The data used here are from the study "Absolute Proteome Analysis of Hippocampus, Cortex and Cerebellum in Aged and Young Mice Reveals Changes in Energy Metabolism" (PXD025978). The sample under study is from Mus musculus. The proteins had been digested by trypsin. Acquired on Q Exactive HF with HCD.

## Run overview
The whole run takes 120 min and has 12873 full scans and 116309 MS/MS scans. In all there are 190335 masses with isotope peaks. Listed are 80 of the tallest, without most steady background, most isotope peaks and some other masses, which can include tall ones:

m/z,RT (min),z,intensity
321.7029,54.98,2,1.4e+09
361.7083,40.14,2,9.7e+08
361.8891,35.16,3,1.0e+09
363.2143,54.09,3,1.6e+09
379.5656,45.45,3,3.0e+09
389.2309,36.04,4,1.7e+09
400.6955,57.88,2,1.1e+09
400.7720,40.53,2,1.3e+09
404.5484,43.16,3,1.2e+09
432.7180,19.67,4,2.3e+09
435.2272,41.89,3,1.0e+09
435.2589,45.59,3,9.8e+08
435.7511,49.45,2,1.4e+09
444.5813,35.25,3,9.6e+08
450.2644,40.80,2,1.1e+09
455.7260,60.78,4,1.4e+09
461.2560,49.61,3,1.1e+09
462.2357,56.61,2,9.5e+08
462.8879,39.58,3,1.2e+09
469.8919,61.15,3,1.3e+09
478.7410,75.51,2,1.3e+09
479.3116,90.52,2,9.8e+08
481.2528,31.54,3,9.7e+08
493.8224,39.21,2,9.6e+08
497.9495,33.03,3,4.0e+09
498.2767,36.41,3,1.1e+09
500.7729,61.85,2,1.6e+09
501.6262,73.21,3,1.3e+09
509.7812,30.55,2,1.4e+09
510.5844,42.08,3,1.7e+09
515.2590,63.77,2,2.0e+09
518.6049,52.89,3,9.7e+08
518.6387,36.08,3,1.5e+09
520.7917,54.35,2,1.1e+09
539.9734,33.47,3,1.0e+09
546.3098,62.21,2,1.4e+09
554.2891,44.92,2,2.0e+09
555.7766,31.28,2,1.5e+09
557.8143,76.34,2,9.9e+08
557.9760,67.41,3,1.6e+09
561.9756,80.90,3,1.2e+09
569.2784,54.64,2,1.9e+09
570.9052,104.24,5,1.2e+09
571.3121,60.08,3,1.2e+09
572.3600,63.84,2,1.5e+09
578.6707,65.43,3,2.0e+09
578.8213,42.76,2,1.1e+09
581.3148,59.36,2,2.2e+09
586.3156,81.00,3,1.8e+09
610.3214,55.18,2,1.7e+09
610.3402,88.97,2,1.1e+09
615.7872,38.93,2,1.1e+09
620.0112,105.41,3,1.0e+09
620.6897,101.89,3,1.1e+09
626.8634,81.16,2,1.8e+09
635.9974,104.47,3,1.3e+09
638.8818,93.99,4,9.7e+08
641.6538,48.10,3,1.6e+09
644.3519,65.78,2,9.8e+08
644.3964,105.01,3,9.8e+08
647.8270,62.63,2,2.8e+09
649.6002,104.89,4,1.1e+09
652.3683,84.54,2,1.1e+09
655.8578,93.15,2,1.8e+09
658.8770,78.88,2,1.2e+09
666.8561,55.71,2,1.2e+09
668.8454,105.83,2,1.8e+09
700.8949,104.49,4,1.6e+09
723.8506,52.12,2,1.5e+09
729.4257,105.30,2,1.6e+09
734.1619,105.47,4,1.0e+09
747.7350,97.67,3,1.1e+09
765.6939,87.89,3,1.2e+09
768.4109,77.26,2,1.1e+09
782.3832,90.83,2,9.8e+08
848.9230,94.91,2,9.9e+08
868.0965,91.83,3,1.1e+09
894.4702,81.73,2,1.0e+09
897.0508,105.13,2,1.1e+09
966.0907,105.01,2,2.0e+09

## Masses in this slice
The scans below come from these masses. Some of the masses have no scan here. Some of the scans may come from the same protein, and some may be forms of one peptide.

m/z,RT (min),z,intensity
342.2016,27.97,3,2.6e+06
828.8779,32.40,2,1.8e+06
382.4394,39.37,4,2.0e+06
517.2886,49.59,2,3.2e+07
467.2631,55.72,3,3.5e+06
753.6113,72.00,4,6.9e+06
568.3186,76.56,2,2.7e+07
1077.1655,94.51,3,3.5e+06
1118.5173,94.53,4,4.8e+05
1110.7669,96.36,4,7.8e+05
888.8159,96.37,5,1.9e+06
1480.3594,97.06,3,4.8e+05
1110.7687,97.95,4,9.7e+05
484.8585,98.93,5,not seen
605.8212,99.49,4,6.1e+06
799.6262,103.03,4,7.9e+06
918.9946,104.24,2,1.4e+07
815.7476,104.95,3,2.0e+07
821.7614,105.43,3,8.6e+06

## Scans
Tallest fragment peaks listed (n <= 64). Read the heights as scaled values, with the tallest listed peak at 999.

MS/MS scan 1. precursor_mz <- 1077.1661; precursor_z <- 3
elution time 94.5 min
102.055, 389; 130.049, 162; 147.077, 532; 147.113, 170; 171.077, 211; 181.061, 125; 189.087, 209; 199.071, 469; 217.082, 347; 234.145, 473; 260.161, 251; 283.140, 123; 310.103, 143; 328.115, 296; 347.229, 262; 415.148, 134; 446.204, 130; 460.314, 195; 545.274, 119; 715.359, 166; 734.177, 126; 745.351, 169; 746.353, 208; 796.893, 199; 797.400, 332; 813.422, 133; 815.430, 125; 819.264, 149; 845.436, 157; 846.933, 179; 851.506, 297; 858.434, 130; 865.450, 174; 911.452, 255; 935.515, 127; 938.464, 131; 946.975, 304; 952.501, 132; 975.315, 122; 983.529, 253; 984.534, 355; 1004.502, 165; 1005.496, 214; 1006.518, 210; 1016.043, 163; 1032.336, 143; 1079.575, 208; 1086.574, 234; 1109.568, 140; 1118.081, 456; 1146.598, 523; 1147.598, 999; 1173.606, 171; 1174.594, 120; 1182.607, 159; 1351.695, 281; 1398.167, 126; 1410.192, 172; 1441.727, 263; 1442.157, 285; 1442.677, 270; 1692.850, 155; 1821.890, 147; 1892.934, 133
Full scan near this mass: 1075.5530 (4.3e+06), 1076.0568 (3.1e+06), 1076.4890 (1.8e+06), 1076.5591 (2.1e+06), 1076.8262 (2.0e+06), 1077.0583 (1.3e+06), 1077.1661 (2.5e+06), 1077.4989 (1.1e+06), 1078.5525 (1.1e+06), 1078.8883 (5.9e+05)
Identified fragments:
y2 234.145
b2-H2O 199.071
y23++ 1118.081
a1 102.055
b2 217.082
b3-H2O 328.115
b29++ 1442.157
y15 1351.695
y29++ 1442.677
y3 347.229
a2 189.087
y11 1079.575
y4 460.314
y24-NH3++ 1173.606
y1 147.113
y21++ 1016.043
y23-NH3++ 1109.568
b4-H2O 415.148
y9 935.515
Rank 1: ESESCDCLQGFQLTHSLGGGTGSGM[+15.9949]GTLLISK
Estimated probability: 90%
Protein: Tubulin beta-2A chain (Tubb2a, Q7TMM9) (or a close relative)

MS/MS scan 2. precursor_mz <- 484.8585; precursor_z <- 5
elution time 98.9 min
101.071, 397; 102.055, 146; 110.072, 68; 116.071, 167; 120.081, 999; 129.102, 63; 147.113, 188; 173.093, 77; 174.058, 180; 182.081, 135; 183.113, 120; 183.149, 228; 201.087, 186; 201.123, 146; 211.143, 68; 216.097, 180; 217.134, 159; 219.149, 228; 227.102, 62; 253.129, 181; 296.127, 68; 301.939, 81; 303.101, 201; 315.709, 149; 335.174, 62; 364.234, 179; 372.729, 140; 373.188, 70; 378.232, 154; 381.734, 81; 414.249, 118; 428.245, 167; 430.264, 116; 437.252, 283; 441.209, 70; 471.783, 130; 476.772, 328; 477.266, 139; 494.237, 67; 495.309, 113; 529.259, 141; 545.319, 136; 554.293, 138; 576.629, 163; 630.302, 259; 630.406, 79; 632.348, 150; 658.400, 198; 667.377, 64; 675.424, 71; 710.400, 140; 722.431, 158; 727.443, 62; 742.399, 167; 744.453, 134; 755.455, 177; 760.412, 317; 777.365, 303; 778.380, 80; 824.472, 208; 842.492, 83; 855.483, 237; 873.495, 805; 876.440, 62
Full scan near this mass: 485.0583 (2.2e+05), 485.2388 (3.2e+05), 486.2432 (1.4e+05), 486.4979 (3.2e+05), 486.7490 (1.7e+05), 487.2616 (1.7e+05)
Identified fragments:
imm F 120.081
b7 873.495
imm Q 101.071
b8-H2O++ 476.772
y7 777.365
b7++ 437.252
y6 630.302
b7-H2O 855.483
b5 658.400
y1 147.113
internal AE 201.087
internal SQ 216.097
b7-H2O++ 428.245
imm E 102.055
internal LS 201.123
y5 529.259
b8-NH3++ 477.266
b4 545.319
internal LS-H2O 183.113
a5 630.406
internal AE-CO 173.093
internal QPF 373.188
imm H 110.072
y9-H2O++ 494.237
y1-H2O 129.102
y8 876.440
y3 335.174
Rank 1: IQRFLSQPFQVAEVFTGHMGK
Estimated probability: 90%
Protein: ATP synthase F(1) complex catalytic subunit beta, mitochondrial (Atp5f1b, P56480)

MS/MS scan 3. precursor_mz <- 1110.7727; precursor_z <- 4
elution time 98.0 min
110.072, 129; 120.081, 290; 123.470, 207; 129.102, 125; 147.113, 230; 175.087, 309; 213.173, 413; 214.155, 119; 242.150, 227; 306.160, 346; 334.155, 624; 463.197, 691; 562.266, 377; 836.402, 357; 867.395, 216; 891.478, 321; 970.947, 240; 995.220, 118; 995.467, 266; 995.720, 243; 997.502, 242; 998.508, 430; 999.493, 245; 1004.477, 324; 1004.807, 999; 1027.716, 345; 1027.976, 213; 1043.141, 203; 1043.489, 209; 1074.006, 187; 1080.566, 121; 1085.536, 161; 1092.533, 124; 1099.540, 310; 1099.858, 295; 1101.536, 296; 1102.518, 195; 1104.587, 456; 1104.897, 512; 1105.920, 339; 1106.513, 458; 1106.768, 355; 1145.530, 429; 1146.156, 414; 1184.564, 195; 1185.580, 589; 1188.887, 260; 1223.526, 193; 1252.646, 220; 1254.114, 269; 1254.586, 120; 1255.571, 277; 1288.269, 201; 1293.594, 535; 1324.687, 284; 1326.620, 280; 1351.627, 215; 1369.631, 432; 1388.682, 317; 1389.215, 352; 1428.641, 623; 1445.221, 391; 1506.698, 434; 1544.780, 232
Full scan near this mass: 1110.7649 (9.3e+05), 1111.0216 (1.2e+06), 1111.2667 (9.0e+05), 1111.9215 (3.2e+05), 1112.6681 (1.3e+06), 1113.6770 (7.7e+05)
Identified fragments:
y27+++ 1004.807
b3 463.197
b2 334.155
b12 1428.641
y21++ 1185.580
y35+++ 1293.594
precursor-NH3++++ 1106.513
y27++ 1506.698
y37+++ 1369.631
y17++ 998.508
y31+++ 1145.530
b4 562.266
y22+++ 836.402
precursor-NH3++++ isotope 1106.768
a2 306.160
y19++ 1099.540
y30+++ 1099.858
imm F 120.081
y36+++ 1326.620
y36++++ isotope 995.467
y36++++ 2nd isotope 995.720
y1 147.113
internal LQ 242.150
y8 867.395
y28+++ 1043.141
imm H 110.072
y1-H2O 129.102
internal LQ-CO 214.155
y36++++ 995.220
Rank 1: FWEVISDEHGIDPTGSYHGDSDLQLERINVYYNEAAGN[+0.9840]K
Estimated probability: 40%
Other candidates: FWEVISDEHGIDPTGSYHGDSDLQLERINVYYN[+0.9840]EAAGNK (35%); FWEVISDEHGIDPTGSYHGDSDLQLERIN[+0.9840]VYYNEAAGNK (10%); none of these (15%)
These differ only in where the modification sits.
Protein: Tubulin beta-2A chain (Tubb2a, Q7TMM9)

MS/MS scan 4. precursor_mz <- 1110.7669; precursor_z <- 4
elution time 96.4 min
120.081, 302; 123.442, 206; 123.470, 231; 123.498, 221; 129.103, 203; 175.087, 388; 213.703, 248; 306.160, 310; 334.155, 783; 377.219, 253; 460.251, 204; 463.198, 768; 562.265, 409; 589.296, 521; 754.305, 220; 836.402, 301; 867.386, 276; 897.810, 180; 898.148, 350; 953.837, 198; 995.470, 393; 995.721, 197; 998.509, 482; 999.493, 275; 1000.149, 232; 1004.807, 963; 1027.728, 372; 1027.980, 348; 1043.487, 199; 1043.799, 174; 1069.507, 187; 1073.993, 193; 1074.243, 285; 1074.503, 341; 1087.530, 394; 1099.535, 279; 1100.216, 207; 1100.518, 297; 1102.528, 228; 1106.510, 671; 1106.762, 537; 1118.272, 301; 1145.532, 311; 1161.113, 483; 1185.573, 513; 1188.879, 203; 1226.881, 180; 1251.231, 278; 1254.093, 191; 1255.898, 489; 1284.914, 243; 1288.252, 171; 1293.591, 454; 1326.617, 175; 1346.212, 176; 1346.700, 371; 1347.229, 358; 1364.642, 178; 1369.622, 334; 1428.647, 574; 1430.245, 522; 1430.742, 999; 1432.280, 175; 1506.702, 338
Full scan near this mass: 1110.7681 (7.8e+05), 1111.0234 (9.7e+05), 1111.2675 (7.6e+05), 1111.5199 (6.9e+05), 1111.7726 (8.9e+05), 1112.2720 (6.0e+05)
Identified fragments:
y27+++ 1004.807
b2 334.155
b3 463.198
precursor-NH3++++ 1106.510
b12 1428.647
precursor-NH3++++ isotope 1106.762
y6 589.296
y21++ 1185.573
y34+++ 1255.898
y17++ 998.509
y35+++ 1293.591
b4 562.265
y38++++ 2nd isotope 1074.503
y27++ 1506.702
y37+++ 1369.622
y31+++ 1145.532
a2 306.160
imm F 120.081
y22+++ 836.402
y38++++ isotope 1074.243
y19++ 1099.535
y8 867.386
y5 460.251
y1-H2O 129.103
y38++++ 1073.993
y22++ 1254.093
y33+++ 1226.881
y36+++ 1326.617
Rank 1: FWEVISDEHGIDPTGSYHGDSDLQLERINVYYN[+0.9840]EAAGNK
Estimated probability: 85%
Other candidates: none of these (15%)
Protein: Tubulin beta-2A chain (Tubb2a, Q7TMM9)

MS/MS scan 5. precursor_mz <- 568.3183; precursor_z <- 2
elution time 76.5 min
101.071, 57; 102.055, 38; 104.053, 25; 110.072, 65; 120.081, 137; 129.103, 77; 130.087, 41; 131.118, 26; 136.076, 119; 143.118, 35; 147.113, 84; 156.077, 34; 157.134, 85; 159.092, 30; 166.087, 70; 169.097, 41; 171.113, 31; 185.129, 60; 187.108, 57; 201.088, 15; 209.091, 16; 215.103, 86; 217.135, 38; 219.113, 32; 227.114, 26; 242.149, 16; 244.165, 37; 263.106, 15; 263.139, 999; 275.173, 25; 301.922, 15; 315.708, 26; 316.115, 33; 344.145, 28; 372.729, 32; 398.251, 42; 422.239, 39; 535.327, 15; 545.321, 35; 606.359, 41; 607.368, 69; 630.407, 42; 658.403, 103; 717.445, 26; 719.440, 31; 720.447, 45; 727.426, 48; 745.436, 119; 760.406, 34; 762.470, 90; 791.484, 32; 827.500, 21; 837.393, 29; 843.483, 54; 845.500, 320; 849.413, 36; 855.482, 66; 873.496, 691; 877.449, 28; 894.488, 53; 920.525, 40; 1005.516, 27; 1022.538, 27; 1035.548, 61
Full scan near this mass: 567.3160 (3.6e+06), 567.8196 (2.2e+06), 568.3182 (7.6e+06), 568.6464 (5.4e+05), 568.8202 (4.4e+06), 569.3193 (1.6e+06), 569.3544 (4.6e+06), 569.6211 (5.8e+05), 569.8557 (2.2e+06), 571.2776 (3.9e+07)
Relative to scan 2, the neutral mass is about 1284.63 Da lighter. Recurring here: that scan's b4, b5 and b7.
Identified fragments:
y2 263.139
b7 873.496
a7 845.500
imm F 120.081
b6 745.436
b5 658.403
y1 166.087
b7-H2O 855.482
imm Q 101.071
y7 894.488
b6-H2O 727.426
a5 630.407
b3 398.251
b4 545.321
y8 1022.538
y8-NH3 1005.516
a6 717.445
b2 242.149
Rank 1: IQRFLSQPF
Estimated probability: 99%
Protein: ATP synthase F(1) complex catalytic subunit beta, mitochondrial (Atp5f1b, P56480)

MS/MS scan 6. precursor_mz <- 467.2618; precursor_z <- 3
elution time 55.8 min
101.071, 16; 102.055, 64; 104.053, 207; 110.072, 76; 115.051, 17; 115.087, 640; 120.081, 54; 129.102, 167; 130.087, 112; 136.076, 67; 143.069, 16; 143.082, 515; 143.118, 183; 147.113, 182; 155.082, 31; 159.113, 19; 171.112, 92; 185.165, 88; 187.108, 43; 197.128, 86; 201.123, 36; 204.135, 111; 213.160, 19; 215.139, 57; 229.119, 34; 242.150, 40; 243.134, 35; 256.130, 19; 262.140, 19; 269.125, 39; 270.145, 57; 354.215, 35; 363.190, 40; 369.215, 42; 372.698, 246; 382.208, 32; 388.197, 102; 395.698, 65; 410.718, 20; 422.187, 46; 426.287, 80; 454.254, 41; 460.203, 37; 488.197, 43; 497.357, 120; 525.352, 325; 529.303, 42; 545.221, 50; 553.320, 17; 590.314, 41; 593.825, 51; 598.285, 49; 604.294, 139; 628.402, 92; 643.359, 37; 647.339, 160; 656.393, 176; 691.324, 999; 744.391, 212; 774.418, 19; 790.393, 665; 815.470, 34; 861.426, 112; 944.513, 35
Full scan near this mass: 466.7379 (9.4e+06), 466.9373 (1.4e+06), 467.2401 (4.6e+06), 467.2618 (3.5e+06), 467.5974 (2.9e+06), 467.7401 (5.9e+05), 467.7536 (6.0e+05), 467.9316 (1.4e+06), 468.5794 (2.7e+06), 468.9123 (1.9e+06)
Identified fragments:
b5 525.352
y8++ 372.698
y8 744.391
imm M 104.053
y1 147.113
b6 656.393
y1-H2O 129.102
y7 647.339
a5 497.357
y1-NH3 130.087
a6 628.402
b4 426.287
y12++ 593.825
y6 590.314
y3 363.190
internal PGGG 269.125
internal PGGGI 382.208
y2 262.140
Rank 1: GRIVVMPGGGITDK
Estimated probability: 99%
Protein: Copper homeostasis protein cutC homolog (Cutc, Q9D8X1)

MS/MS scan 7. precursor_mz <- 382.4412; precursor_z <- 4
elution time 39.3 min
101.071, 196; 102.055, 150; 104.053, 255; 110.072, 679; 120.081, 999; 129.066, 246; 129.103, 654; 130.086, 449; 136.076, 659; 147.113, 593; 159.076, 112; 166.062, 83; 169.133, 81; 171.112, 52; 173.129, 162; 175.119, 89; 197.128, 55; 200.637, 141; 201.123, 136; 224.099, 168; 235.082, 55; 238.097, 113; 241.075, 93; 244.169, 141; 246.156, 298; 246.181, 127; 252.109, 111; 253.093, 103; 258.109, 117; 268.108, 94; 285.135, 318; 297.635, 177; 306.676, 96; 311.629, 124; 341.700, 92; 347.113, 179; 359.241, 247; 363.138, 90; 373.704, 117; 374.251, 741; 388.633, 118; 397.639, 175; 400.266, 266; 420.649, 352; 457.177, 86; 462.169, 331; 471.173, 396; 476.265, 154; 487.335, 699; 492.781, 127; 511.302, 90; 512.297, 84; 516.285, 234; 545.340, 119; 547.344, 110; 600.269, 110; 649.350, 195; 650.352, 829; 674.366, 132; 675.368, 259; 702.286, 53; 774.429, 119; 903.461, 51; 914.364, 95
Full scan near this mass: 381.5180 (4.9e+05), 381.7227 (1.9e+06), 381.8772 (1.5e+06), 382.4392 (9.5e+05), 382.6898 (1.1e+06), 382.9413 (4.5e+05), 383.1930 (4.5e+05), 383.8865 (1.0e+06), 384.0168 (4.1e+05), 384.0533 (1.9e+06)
Identified fragments:
imm F 120.081
y3 374.251
y4 487.335
imm H 110.072
y1-H2O 129.103
y1 147.113
y1-NH3 130.086
b8++ 471.173
b7++ 420.649
b8-H2O++ 462.169
b2 285.135
internal TV-CO 173.129
y4++ 244.169
internal TV 201.123
b5++ 311.629
internal HC 241.075
b6++ 363.138
Rank 1: FHCPHCDTVIARK
Estimated probability: 99%
Protein: Transcriptional repressor CTCF (Ctcf, Q61164)

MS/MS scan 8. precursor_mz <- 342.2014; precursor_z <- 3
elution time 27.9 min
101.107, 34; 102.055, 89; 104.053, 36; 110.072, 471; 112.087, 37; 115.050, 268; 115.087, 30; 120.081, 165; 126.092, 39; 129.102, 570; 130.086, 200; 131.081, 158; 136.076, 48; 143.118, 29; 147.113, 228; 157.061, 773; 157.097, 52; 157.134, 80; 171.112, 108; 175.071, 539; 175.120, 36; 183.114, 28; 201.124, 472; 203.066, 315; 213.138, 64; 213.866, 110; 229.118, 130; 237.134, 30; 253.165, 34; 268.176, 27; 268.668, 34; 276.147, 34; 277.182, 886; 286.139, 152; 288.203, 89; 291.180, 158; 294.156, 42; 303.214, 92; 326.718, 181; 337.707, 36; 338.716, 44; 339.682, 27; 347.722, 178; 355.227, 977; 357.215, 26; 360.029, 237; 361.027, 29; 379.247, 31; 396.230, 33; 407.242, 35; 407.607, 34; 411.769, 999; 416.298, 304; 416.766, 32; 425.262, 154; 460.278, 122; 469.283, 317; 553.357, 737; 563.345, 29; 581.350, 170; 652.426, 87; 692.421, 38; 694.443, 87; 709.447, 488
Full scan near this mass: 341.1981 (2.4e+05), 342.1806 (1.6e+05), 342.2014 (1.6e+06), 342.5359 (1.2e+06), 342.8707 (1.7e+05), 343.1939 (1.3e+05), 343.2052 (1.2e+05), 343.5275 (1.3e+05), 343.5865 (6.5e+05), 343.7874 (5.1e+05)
Identified fragments:
y7++ 411.769
y6++ 355.227
y4++ 277.182
y4 553.357
y1-H2O 129.102
a2 175.071
y6 709.447
internal DL-CO 201.124
imm H 110.072
y8++ 469.283
b2 203.066
y3 416.298
y1 147.113
y1-NH3 130.086
y5++ 326.718
internal DLG 286.139
internal DL 229.118
y8-H2O++ 460.278
internal LG 171.112
y2 303.214
y5 652.426
internal GV 157.097
internal GVH 294.156
y6-NH3 692.421
imm R-NH3 112.087
internal LGVH 407.242
imm K 101.107
y4-NH3++ 268.668
internal VH 237.134
internal LG-CO 143.118
Rank 1: SDLGVHLRK
Estimated probability: 99%
Protein: Transcriptional repressor CTCF (Ctcf, Q61164)

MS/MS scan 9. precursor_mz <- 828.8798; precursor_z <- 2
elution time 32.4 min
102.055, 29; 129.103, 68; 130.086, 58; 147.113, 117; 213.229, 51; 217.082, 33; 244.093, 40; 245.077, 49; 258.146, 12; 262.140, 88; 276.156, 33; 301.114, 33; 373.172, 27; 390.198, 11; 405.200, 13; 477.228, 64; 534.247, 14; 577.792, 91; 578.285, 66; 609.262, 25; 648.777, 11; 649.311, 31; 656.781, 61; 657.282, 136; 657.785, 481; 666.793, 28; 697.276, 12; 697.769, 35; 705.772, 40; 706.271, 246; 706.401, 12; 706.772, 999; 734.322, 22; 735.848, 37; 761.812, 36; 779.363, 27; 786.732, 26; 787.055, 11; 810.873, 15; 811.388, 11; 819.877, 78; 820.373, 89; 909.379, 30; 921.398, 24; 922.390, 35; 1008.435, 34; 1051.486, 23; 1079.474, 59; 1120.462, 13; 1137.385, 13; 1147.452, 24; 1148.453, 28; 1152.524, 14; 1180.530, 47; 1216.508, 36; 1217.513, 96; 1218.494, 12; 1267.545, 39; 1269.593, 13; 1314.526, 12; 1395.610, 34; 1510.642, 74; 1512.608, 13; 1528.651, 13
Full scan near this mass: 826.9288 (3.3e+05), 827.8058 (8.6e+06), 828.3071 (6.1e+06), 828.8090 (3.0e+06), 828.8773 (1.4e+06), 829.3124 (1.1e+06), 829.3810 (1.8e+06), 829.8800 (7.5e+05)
Identified fragments:
y1 147.113
y10++ 577.792
precursor-NH3++ 820.373
y2 262.140
precursor-H2O++ 819.877
b15 1510.642
y1-H2O 129.103
y5 578.285
y4 477.228
b11 1079.474
y1-NH3 130.086
b12 1180.530
b3 244.093
b13 1267.545
y14++ 735.848
b14 1395.610
b10 1008.435
b4 301.114
y6 649.311
b9 909.379
y15++ 779.363
y3-NH3 373.172
a11 1051.486
a12 1152.524
y11 1269.593
y3 390.198
Rank 1: [+42.0106]-GSGGSDSYRVATSQDK
Estimated probability: 99%
Protein: Sodium/potassium-transporting ATPase subunit alpha (Atp1a3, A0A0G2JGX4)

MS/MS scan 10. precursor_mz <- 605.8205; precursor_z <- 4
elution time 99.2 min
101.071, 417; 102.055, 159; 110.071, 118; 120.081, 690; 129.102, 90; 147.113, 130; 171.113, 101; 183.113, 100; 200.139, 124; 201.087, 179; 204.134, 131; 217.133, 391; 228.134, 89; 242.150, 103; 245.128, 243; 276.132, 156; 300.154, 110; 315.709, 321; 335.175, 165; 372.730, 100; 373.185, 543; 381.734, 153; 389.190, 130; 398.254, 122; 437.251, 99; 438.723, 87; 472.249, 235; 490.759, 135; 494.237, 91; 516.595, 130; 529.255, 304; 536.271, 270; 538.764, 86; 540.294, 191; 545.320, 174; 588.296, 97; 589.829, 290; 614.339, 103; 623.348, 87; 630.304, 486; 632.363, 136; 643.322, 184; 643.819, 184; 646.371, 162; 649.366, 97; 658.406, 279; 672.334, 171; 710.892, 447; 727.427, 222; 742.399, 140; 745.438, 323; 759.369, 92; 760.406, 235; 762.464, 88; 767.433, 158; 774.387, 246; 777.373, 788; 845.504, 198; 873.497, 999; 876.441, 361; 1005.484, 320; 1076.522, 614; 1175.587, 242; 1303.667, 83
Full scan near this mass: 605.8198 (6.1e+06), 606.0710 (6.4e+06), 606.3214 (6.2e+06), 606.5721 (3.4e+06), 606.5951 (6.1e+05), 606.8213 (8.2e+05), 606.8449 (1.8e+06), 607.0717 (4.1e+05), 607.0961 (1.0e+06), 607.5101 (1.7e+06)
Same neutral mass as scan 2, in a different charge state and at about the same time. Recurring here: scan 2's b7, b7++, y1, y3, y5, y6, y7 and y8.
Identified fragments:
b7 873.497
y7 777.373
imm F 120.081
y10 1076.522
internal QPF 373.185
y6 630.304
imm Q 101.071
internal PF-CO 217.133
y8 876.441
b6 745.438
y9 1005.484
y5 529.255
b5 658.406
y14++ 774.387
internal PF 245.128
y11 1175.587
b6-H2O 727.427
a7 845.504
y12-NH3++ 643.819
y12-H2O++ 643.322
internal AE 201.087
b4 545.320
internal PFQVAE 672.334
y3 335.175
imm E 102.055
internal FQ 276.132
y2 204.134
y14+++ 516.595
y1 147.113
y7++ 389.190
internal QV-CO 200.139
b3 398.254
imm H 110.071
internal VAE 300.154
b2 242.150
b10-H2O++ 614.339
internal VA 171.113
b7++ 437.251
y11++ 588.296
y9-H2O++ 494.237
y1-H2O 129.102
internal QV 228.134
y8++ 438.723
y10++ 538.764
Rank 1: IQRFLSQPFQVAEVFTGHMGK
Estimated probability: 99%
Protein: ATP synthase F(1) complex catalytic subunit beta, mitochondrial (Atp5f1b, P56480)

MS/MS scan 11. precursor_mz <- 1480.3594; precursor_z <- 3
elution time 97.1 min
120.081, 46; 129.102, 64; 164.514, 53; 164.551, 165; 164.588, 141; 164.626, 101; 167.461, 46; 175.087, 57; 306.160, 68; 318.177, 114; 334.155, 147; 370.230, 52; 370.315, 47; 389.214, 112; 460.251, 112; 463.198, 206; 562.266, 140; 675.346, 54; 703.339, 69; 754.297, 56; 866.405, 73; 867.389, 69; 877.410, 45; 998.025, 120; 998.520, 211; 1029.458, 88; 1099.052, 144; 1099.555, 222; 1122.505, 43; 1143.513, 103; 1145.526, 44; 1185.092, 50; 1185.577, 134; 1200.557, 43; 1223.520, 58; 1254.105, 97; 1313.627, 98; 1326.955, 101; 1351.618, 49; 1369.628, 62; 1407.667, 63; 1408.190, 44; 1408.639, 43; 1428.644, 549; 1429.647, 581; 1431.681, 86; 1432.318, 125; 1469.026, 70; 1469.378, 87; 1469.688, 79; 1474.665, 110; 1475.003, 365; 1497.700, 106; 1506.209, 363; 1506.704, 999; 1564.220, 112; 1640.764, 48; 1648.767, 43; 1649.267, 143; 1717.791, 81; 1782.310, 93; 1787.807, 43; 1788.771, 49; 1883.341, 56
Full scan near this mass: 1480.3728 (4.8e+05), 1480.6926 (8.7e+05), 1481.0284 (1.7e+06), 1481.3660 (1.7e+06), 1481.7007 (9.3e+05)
Against scan 4, the neutral mass is about 0.98 Da lighter. Shared peaks include that scan's b2, b3, b4, b12 and y5. Shifted by that mass, divided by the ion's charge: scan 4's y8 to 866.405, y17++ to 998.025, y19++ to 1099.052, y27++ to 1506.209.
Identified fragments:
y27++ isotope 1506.704
b12 isotope 1429.647
b12 1428.644
y27++ 1506.209
y19++ isotope 1099.555
y17++ isotope 998.520
b3 463.198
b2 334.155
y19++ 1099.052
y30++ isotope 1649.267
b4 562.266
y17++ 998.025
y3 318.177
y4 389.214
y5 460.251
y27-NH3++ 1497.700
b9 1143.513
b11 1313.627
y9 1029.458
y8 866.405
y7 703.339
a2 306.160
y1-H2O 129.102
b5 675.346
imm F 120.081
b7 877.410
y30++ 1648.767
Rank 1: FWEVISDEHGIDPTGSYHGDSDLQLERINVYYNEAAGNK
Estimated probability: 90%
Protein: Tubulin beta-2A chain (Tubb2a, Q7TMM9)

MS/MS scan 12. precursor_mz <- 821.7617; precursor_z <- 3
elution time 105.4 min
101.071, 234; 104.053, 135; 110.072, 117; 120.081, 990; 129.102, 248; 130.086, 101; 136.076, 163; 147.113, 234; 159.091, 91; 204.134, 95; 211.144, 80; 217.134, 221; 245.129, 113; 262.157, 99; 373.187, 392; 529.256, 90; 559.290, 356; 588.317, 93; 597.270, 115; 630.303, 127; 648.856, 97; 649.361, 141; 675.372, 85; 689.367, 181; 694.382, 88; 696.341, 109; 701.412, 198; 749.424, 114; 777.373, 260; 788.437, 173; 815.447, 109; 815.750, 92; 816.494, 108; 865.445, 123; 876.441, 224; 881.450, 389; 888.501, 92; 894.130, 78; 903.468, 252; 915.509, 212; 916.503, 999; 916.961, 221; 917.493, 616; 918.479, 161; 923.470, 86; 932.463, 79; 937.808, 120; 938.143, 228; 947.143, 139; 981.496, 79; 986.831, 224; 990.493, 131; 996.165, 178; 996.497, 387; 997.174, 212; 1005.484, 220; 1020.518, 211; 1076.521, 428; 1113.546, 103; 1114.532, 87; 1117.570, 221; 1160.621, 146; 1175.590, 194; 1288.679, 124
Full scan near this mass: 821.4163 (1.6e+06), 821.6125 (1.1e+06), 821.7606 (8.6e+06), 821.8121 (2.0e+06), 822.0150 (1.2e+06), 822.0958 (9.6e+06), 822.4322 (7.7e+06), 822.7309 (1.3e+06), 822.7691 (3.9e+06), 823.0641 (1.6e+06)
Compared with scan 2, the neutral mass is about 43.01 Da heavier. The peaks in common include that scan's y1, y5, y6, y7 and y8. Shifted by that mass: scan 2's b5 to 701.412, b7 to 916.503.
Identified fragments:
b7 916.503
imm F 120.081
b15++ 917.493
y10 1076.521
internal QPF 373.187
y7 777.373
a1 129.102
imm Q 101.071
y1 147.113
y8 876.441
internal PF-CO 217.134
y9 1005.484
b5 701.412
y11 1175.590
b6 788.437
b9 1160.621
imm M 104.053
y6 630.303
b10 1288.679
imm H 110.072
internal PF 245.129
y1-NH3 130.086
y2 204.134
a7 888.501
precursor-H2O+++ 815.750
y5 529.256
b11++ 694.382
Rank 1: [+43.0058]-IQRFLSQPFQVAEVFTGHMGK
Estimated probability: 50%
Other candidates: none of these (50%)
Protein: ATP synthase F(1) complex catalytic subunit beta, mitochondrial (Atp5f1b, P56480), if the peptide is right

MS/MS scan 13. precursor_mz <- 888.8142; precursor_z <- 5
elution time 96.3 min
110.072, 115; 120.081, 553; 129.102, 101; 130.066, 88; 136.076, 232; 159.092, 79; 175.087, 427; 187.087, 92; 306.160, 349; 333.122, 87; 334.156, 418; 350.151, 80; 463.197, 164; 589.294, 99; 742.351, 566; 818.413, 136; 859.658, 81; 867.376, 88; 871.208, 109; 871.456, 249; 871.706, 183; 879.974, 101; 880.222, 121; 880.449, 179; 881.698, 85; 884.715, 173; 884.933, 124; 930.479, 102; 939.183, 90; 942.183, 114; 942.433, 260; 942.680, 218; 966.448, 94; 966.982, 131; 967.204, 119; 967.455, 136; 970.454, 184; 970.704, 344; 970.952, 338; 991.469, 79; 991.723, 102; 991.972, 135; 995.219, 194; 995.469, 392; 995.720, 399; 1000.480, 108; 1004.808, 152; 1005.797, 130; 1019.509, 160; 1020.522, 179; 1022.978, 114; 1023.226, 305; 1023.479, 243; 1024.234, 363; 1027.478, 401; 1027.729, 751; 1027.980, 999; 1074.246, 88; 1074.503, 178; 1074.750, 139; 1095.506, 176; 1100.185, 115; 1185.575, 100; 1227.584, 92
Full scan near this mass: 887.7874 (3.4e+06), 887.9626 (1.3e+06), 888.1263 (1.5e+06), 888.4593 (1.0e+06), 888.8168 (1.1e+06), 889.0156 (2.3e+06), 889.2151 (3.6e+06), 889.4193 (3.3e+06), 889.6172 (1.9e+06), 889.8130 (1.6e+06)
Identified fragments:
imm F 120.081
b2 334.156
a2 306.160
imm Y 136.076
b3 463.197
y27+++ 1004.808
imm H 110.072
y1-H2O 129.102
y21++ 1185.575
y6 589.294
y8 867.376
imm W 159.092
Rank 1: FWEVISDEHGIDPTGSYHGDSDLQLERINVYYN[+0.9840]EAAGNK
Estimated probability: 40%
Other candidates: FWEVISDEHGIDPTGSYHGDSDLQLERIN[+0.9840]VYYNEAAGNK (10%); none of these (50%)
These differ only in where the modification sits.
Protein: Tubulin beta-2A chain (Tubb2a, Q7TMM9), if the peptide is right

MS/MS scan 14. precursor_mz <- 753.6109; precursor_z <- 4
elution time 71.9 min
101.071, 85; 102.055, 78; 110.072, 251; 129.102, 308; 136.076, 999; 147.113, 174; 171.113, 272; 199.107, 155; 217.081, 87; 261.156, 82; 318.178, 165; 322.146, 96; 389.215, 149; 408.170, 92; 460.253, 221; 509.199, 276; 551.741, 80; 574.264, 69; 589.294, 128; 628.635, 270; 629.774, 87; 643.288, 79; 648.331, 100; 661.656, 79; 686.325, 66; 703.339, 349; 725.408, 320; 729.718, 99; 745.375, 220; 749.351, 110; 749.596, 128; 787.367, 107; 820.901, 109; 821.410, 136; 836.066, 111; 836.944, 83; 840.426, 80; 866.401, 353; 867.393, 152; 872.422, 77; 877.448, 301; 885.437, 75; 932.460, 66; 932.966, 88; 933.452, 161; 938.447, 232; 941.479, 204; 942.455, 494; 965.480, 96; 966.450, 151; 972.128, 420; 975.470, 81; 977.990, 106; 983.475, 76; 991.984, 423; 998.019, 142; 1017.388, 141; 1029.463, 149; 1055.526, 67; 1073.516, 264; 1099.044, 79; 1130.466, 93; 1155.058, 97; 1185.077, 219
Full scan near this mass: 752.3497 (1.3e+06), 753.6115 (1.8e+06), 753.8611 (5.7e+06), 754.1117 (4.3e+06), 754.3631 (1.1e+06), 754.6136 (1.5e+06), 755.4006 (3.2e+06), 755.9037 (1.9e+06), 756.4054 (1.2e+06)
Compared with scan 11, this peptide measures about 1427.64 Da lighter. The peaks in common include scan 11's y3, y4, y5, y7, y8, y9, y17++ and y19++.
Identified fragments:
imm Y 136.076
b17++ 942.455
b18++ 991.984
y26+++ 972.128
y8 866.401
y7 703.339
y1-H2O 129.102
y15++ 877.448
b10++ 509.199
a2 171.113
b17+++ 628.635
b19++ 1073.516
imm H 110.072
y25+++ 938.447
y5 460.253
y21++ 1185.077
y16++ 941.479
y1 147.113
y3 318.178
b17-H2O++ 933.452
b2 199.107
y4 389.215
y9 1029.463
y17++ 998.019
b10 1017.388
y14++ isotope 821.410
y6 589.294
precursor-NH3++++ isotope 749.596
y22+++ 836.066
precursor-NH3++++ 749.351
y14++ 820.901
b20++ 1155.058
b6++ 322.146
b11 1130.466
b8++ 408.170
y16-NH3++ 932.966
b12++ 629.774
imm Q 101.071
y2 261.156
b18+++ 661.656
y19++ 1099.044
b6 643.288
imm E 102.055
b18-NH3++ 983.475
b16++ 885.437
y18++ 1055.526
Rank 1: PTGSYHGDSDLQLERINVYYNEAAGNK
Estimated probability: 99%
Protein: Tubulin beta-2A chain (Tubb2a, Q7TMM9)

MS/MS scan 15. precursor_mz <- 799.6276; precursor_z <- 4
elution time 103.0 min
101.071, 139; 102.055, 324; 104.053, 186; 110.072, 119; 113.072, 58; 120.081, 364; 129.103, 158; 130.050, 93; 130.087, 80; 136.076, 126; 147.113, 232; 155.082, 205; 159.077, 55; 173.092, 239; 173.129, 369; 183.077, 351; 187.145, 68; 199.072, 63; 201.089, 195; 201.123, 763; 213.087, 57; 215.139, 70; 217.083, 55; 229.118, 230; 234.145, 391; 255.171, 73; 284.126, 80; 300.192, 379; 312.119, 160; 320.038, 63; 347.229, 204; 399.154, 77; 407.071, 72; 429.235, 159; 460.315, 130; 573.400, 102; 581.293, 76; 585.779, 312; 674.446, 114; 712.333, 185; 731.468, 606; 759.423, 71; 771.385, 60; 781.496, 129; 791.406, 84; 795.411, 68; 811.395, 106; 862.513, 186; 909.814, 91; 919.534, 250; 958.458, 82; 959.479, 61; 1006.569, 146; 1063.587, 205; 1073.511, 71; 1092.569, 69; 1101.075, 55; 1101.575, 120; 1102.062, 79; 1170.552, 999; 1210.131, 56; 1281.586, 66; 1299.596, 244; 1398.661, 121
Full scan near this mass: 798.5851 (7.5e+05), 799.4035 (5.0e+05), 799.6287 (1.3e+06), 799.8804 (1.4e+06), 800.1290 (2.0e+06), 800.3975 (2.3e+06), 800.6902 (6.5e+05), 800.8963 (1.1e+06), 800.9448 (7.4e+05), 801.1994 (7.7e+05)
Identified fragments:
y7 731.468
y2 234.145
imm F 120.081
a1 102.055
y9 919.534
y1 147.113
y11 1063.587
y3 347.229
y8 862.513
imm M 104.053
y1-H2O 129.103
y10 1006.569
imm Q 101.071
y4 460.315
y23++ isotope 1101.575
imm H 110.072
y6 674.446
y5 573.400
y1-NH3 130.087
y23-NH3++ 1092.569
b2-H2O 199.072
b2 217.083
y23++ 1101.075
Rank 1: ESESCDCLQGFQLT[-18.0106]HSLGGGTGSGMGTLLISK
Estimated probability: 15%
Other candidates: ESESCDCLQGFQLTHSLGGGT[-18.0106]GSGMGTLLISK (10%); ESESCDCLQGFQLTHS[-18.0106]LGGGTGSGMGTLLISK (5%); none of these (70%)
These differ only in where the modification sits.
Protein: Tubulin beta-2A chain (Tubb2a, Q7TMM9) (or a close relative), if the peptide is right

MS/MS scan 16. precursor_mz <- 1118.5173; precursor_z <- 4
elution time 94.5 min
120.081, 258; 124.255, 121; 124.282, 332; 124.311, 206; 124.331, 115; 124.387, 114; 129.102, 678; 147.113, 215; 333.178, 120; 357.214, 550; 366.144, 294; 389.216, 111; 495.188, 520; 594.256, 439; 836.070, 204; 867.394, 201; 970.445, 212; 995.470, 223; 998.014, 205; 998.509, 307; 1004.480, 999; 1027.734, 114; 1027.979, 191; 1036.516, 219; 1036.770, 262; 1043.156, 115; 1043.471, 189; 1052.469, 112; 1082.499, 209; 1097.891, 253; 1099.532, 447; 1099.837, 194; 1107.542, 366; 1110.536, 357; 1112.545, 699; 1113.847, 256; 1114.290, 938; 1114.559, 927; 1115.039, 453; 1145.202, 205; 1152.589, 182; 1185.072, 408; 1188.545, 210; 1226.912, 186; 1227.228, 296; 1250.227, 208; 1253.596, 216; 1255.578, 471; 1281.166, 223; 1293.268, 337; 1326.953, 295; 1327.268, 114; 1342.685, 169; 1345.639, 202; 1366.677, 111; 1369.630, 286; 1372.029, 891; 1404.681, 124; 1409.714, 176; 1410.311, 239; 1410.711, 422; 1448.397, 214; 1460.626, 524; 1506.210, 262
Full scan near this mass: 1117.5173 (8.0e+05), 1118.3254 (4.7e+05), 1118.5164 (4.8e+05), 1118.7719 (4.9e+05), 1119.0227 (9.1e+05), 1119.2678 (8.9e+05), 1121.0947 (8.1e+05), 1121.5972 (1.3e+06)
Identified fragments:
y27+++ 1004.480
y1-H2O 129.102
b12 1460.626
b3 495.188
y34+++ 1255.578
y30+++ 1099.532
b4 594.256
y21++ 1185.072
y10-H2O 1110.536
y35+++ 1293.268
y17++ isotope 998.509
b2 366.144
y24-H2O++ 1369.630
y27++ 1506.210
imm F 120.081
y22++ 1253.596
y1 147.113
y17++ 998.014
y31+++ 1145.202
y22+++ 836.070
y4 389.216
Rank 1: FW[+31.9898]EVISDEHGIDPTGSYHGDSDLQLERINVYYNEAAGNK
Estimated probability: 40%
Other candidates: none of these (60%)
Protein: Tubulin beta-2A chain (Tubb2a, Q7TMM9), if the peptide is right

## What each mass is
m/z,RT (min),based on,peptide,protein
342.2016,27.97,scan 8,SDLGVHLRK,Ctcf
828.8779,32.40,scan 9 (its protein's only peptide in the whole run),[+42.0106]-GSGGSDSYRVATSQDK,Atp1a3 (rests on one peptide)
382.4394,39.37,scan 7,FHCPHCDTVIARK,Ctcf
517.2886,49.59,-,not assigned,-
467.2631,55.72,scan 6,GRIVVMPGGGITDK,Cutc
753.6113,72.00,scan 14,PTGSYHGDSDLQLERINVYYNEAAGNK,Tubb2a
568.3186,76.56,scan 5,IQRFLSQPF,Atp5f1b
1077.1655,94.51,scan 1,ESESCDCLQGFQLTHSLGGGTGSGM[+15.9949]GTLLISK,Tubb2a (or a close relative)
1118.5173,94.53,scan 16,FW[+31.9898]EVISDEHGIDPTGSYHGDSDLQLERINVYYNEAAGNK (only a guess),"Tubb2a, if the peptide is right"
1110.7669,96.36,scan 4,FWEVISDEHGIDPTGSYHGDSDLQLERINVYYN[+0.9840]EAAGNK,Tubb2a
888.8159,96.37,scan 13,FWEVISDEHGIDPTGSYHGDSDLQLERINVYYN[+0.9840]EAAGNK (only a guess),"Tubb2a, if the peptide is right"
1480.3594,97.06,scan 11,FWEVISDEHGIDPTGSYHGDSDLQLERINVYYNEAAGNK,Tubb2a
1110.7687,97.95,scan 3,FWEVISDEHGIDPTGSYHGDSDLQLERINVYYNEAAGN[+0.9840]K (site uncertain),Tubb2a
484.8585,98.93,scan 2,IQRFLSQPFQVAEVFTGHMGK,Atp5f1b
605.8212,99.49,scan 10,IQRFLSQPFQVAEVFTGHMGK,Atp5f1b
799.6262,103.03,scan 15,ESESCDCLQGFQLT[-18.0106]HSLGGGTGSGMGTLLISK (only a guess),"Tubb2a (or a close relative), if the peptide is right"
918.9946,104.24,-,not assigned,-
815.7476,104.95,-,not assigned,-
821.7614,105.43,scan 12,[+43.0058]-IQRFLSQPFQVAEVFTGHMGK (uncertain),"Atp5f1b, if the peptide is right"

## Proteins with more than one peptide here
- Scans 1, 3, 4, 11 and 14: 3 peptides of Tubulin beta-2A chain (Tubb2a, Q7TMM9). These scans cover residues 20-58 and 123-154 of its 445 residues. 1 of the peptides could also come from a close relative. Scans 13, 15 and 16 may belong here too.
- Scans 2, 5 and 10: 2 peptides of ATP synthase F(1) complex catalytic subunit beta, mitochondrial (Atp5f1b, P56480). These scans cover residues 460-480 of its 529 residues. Scan 12 may belong here too.
- Scans 7 and 8: 2 peptides of Transcriptional repressor CTCF (Ctcf, Q61164). These scans cover residues 437-458 of its 736 residues.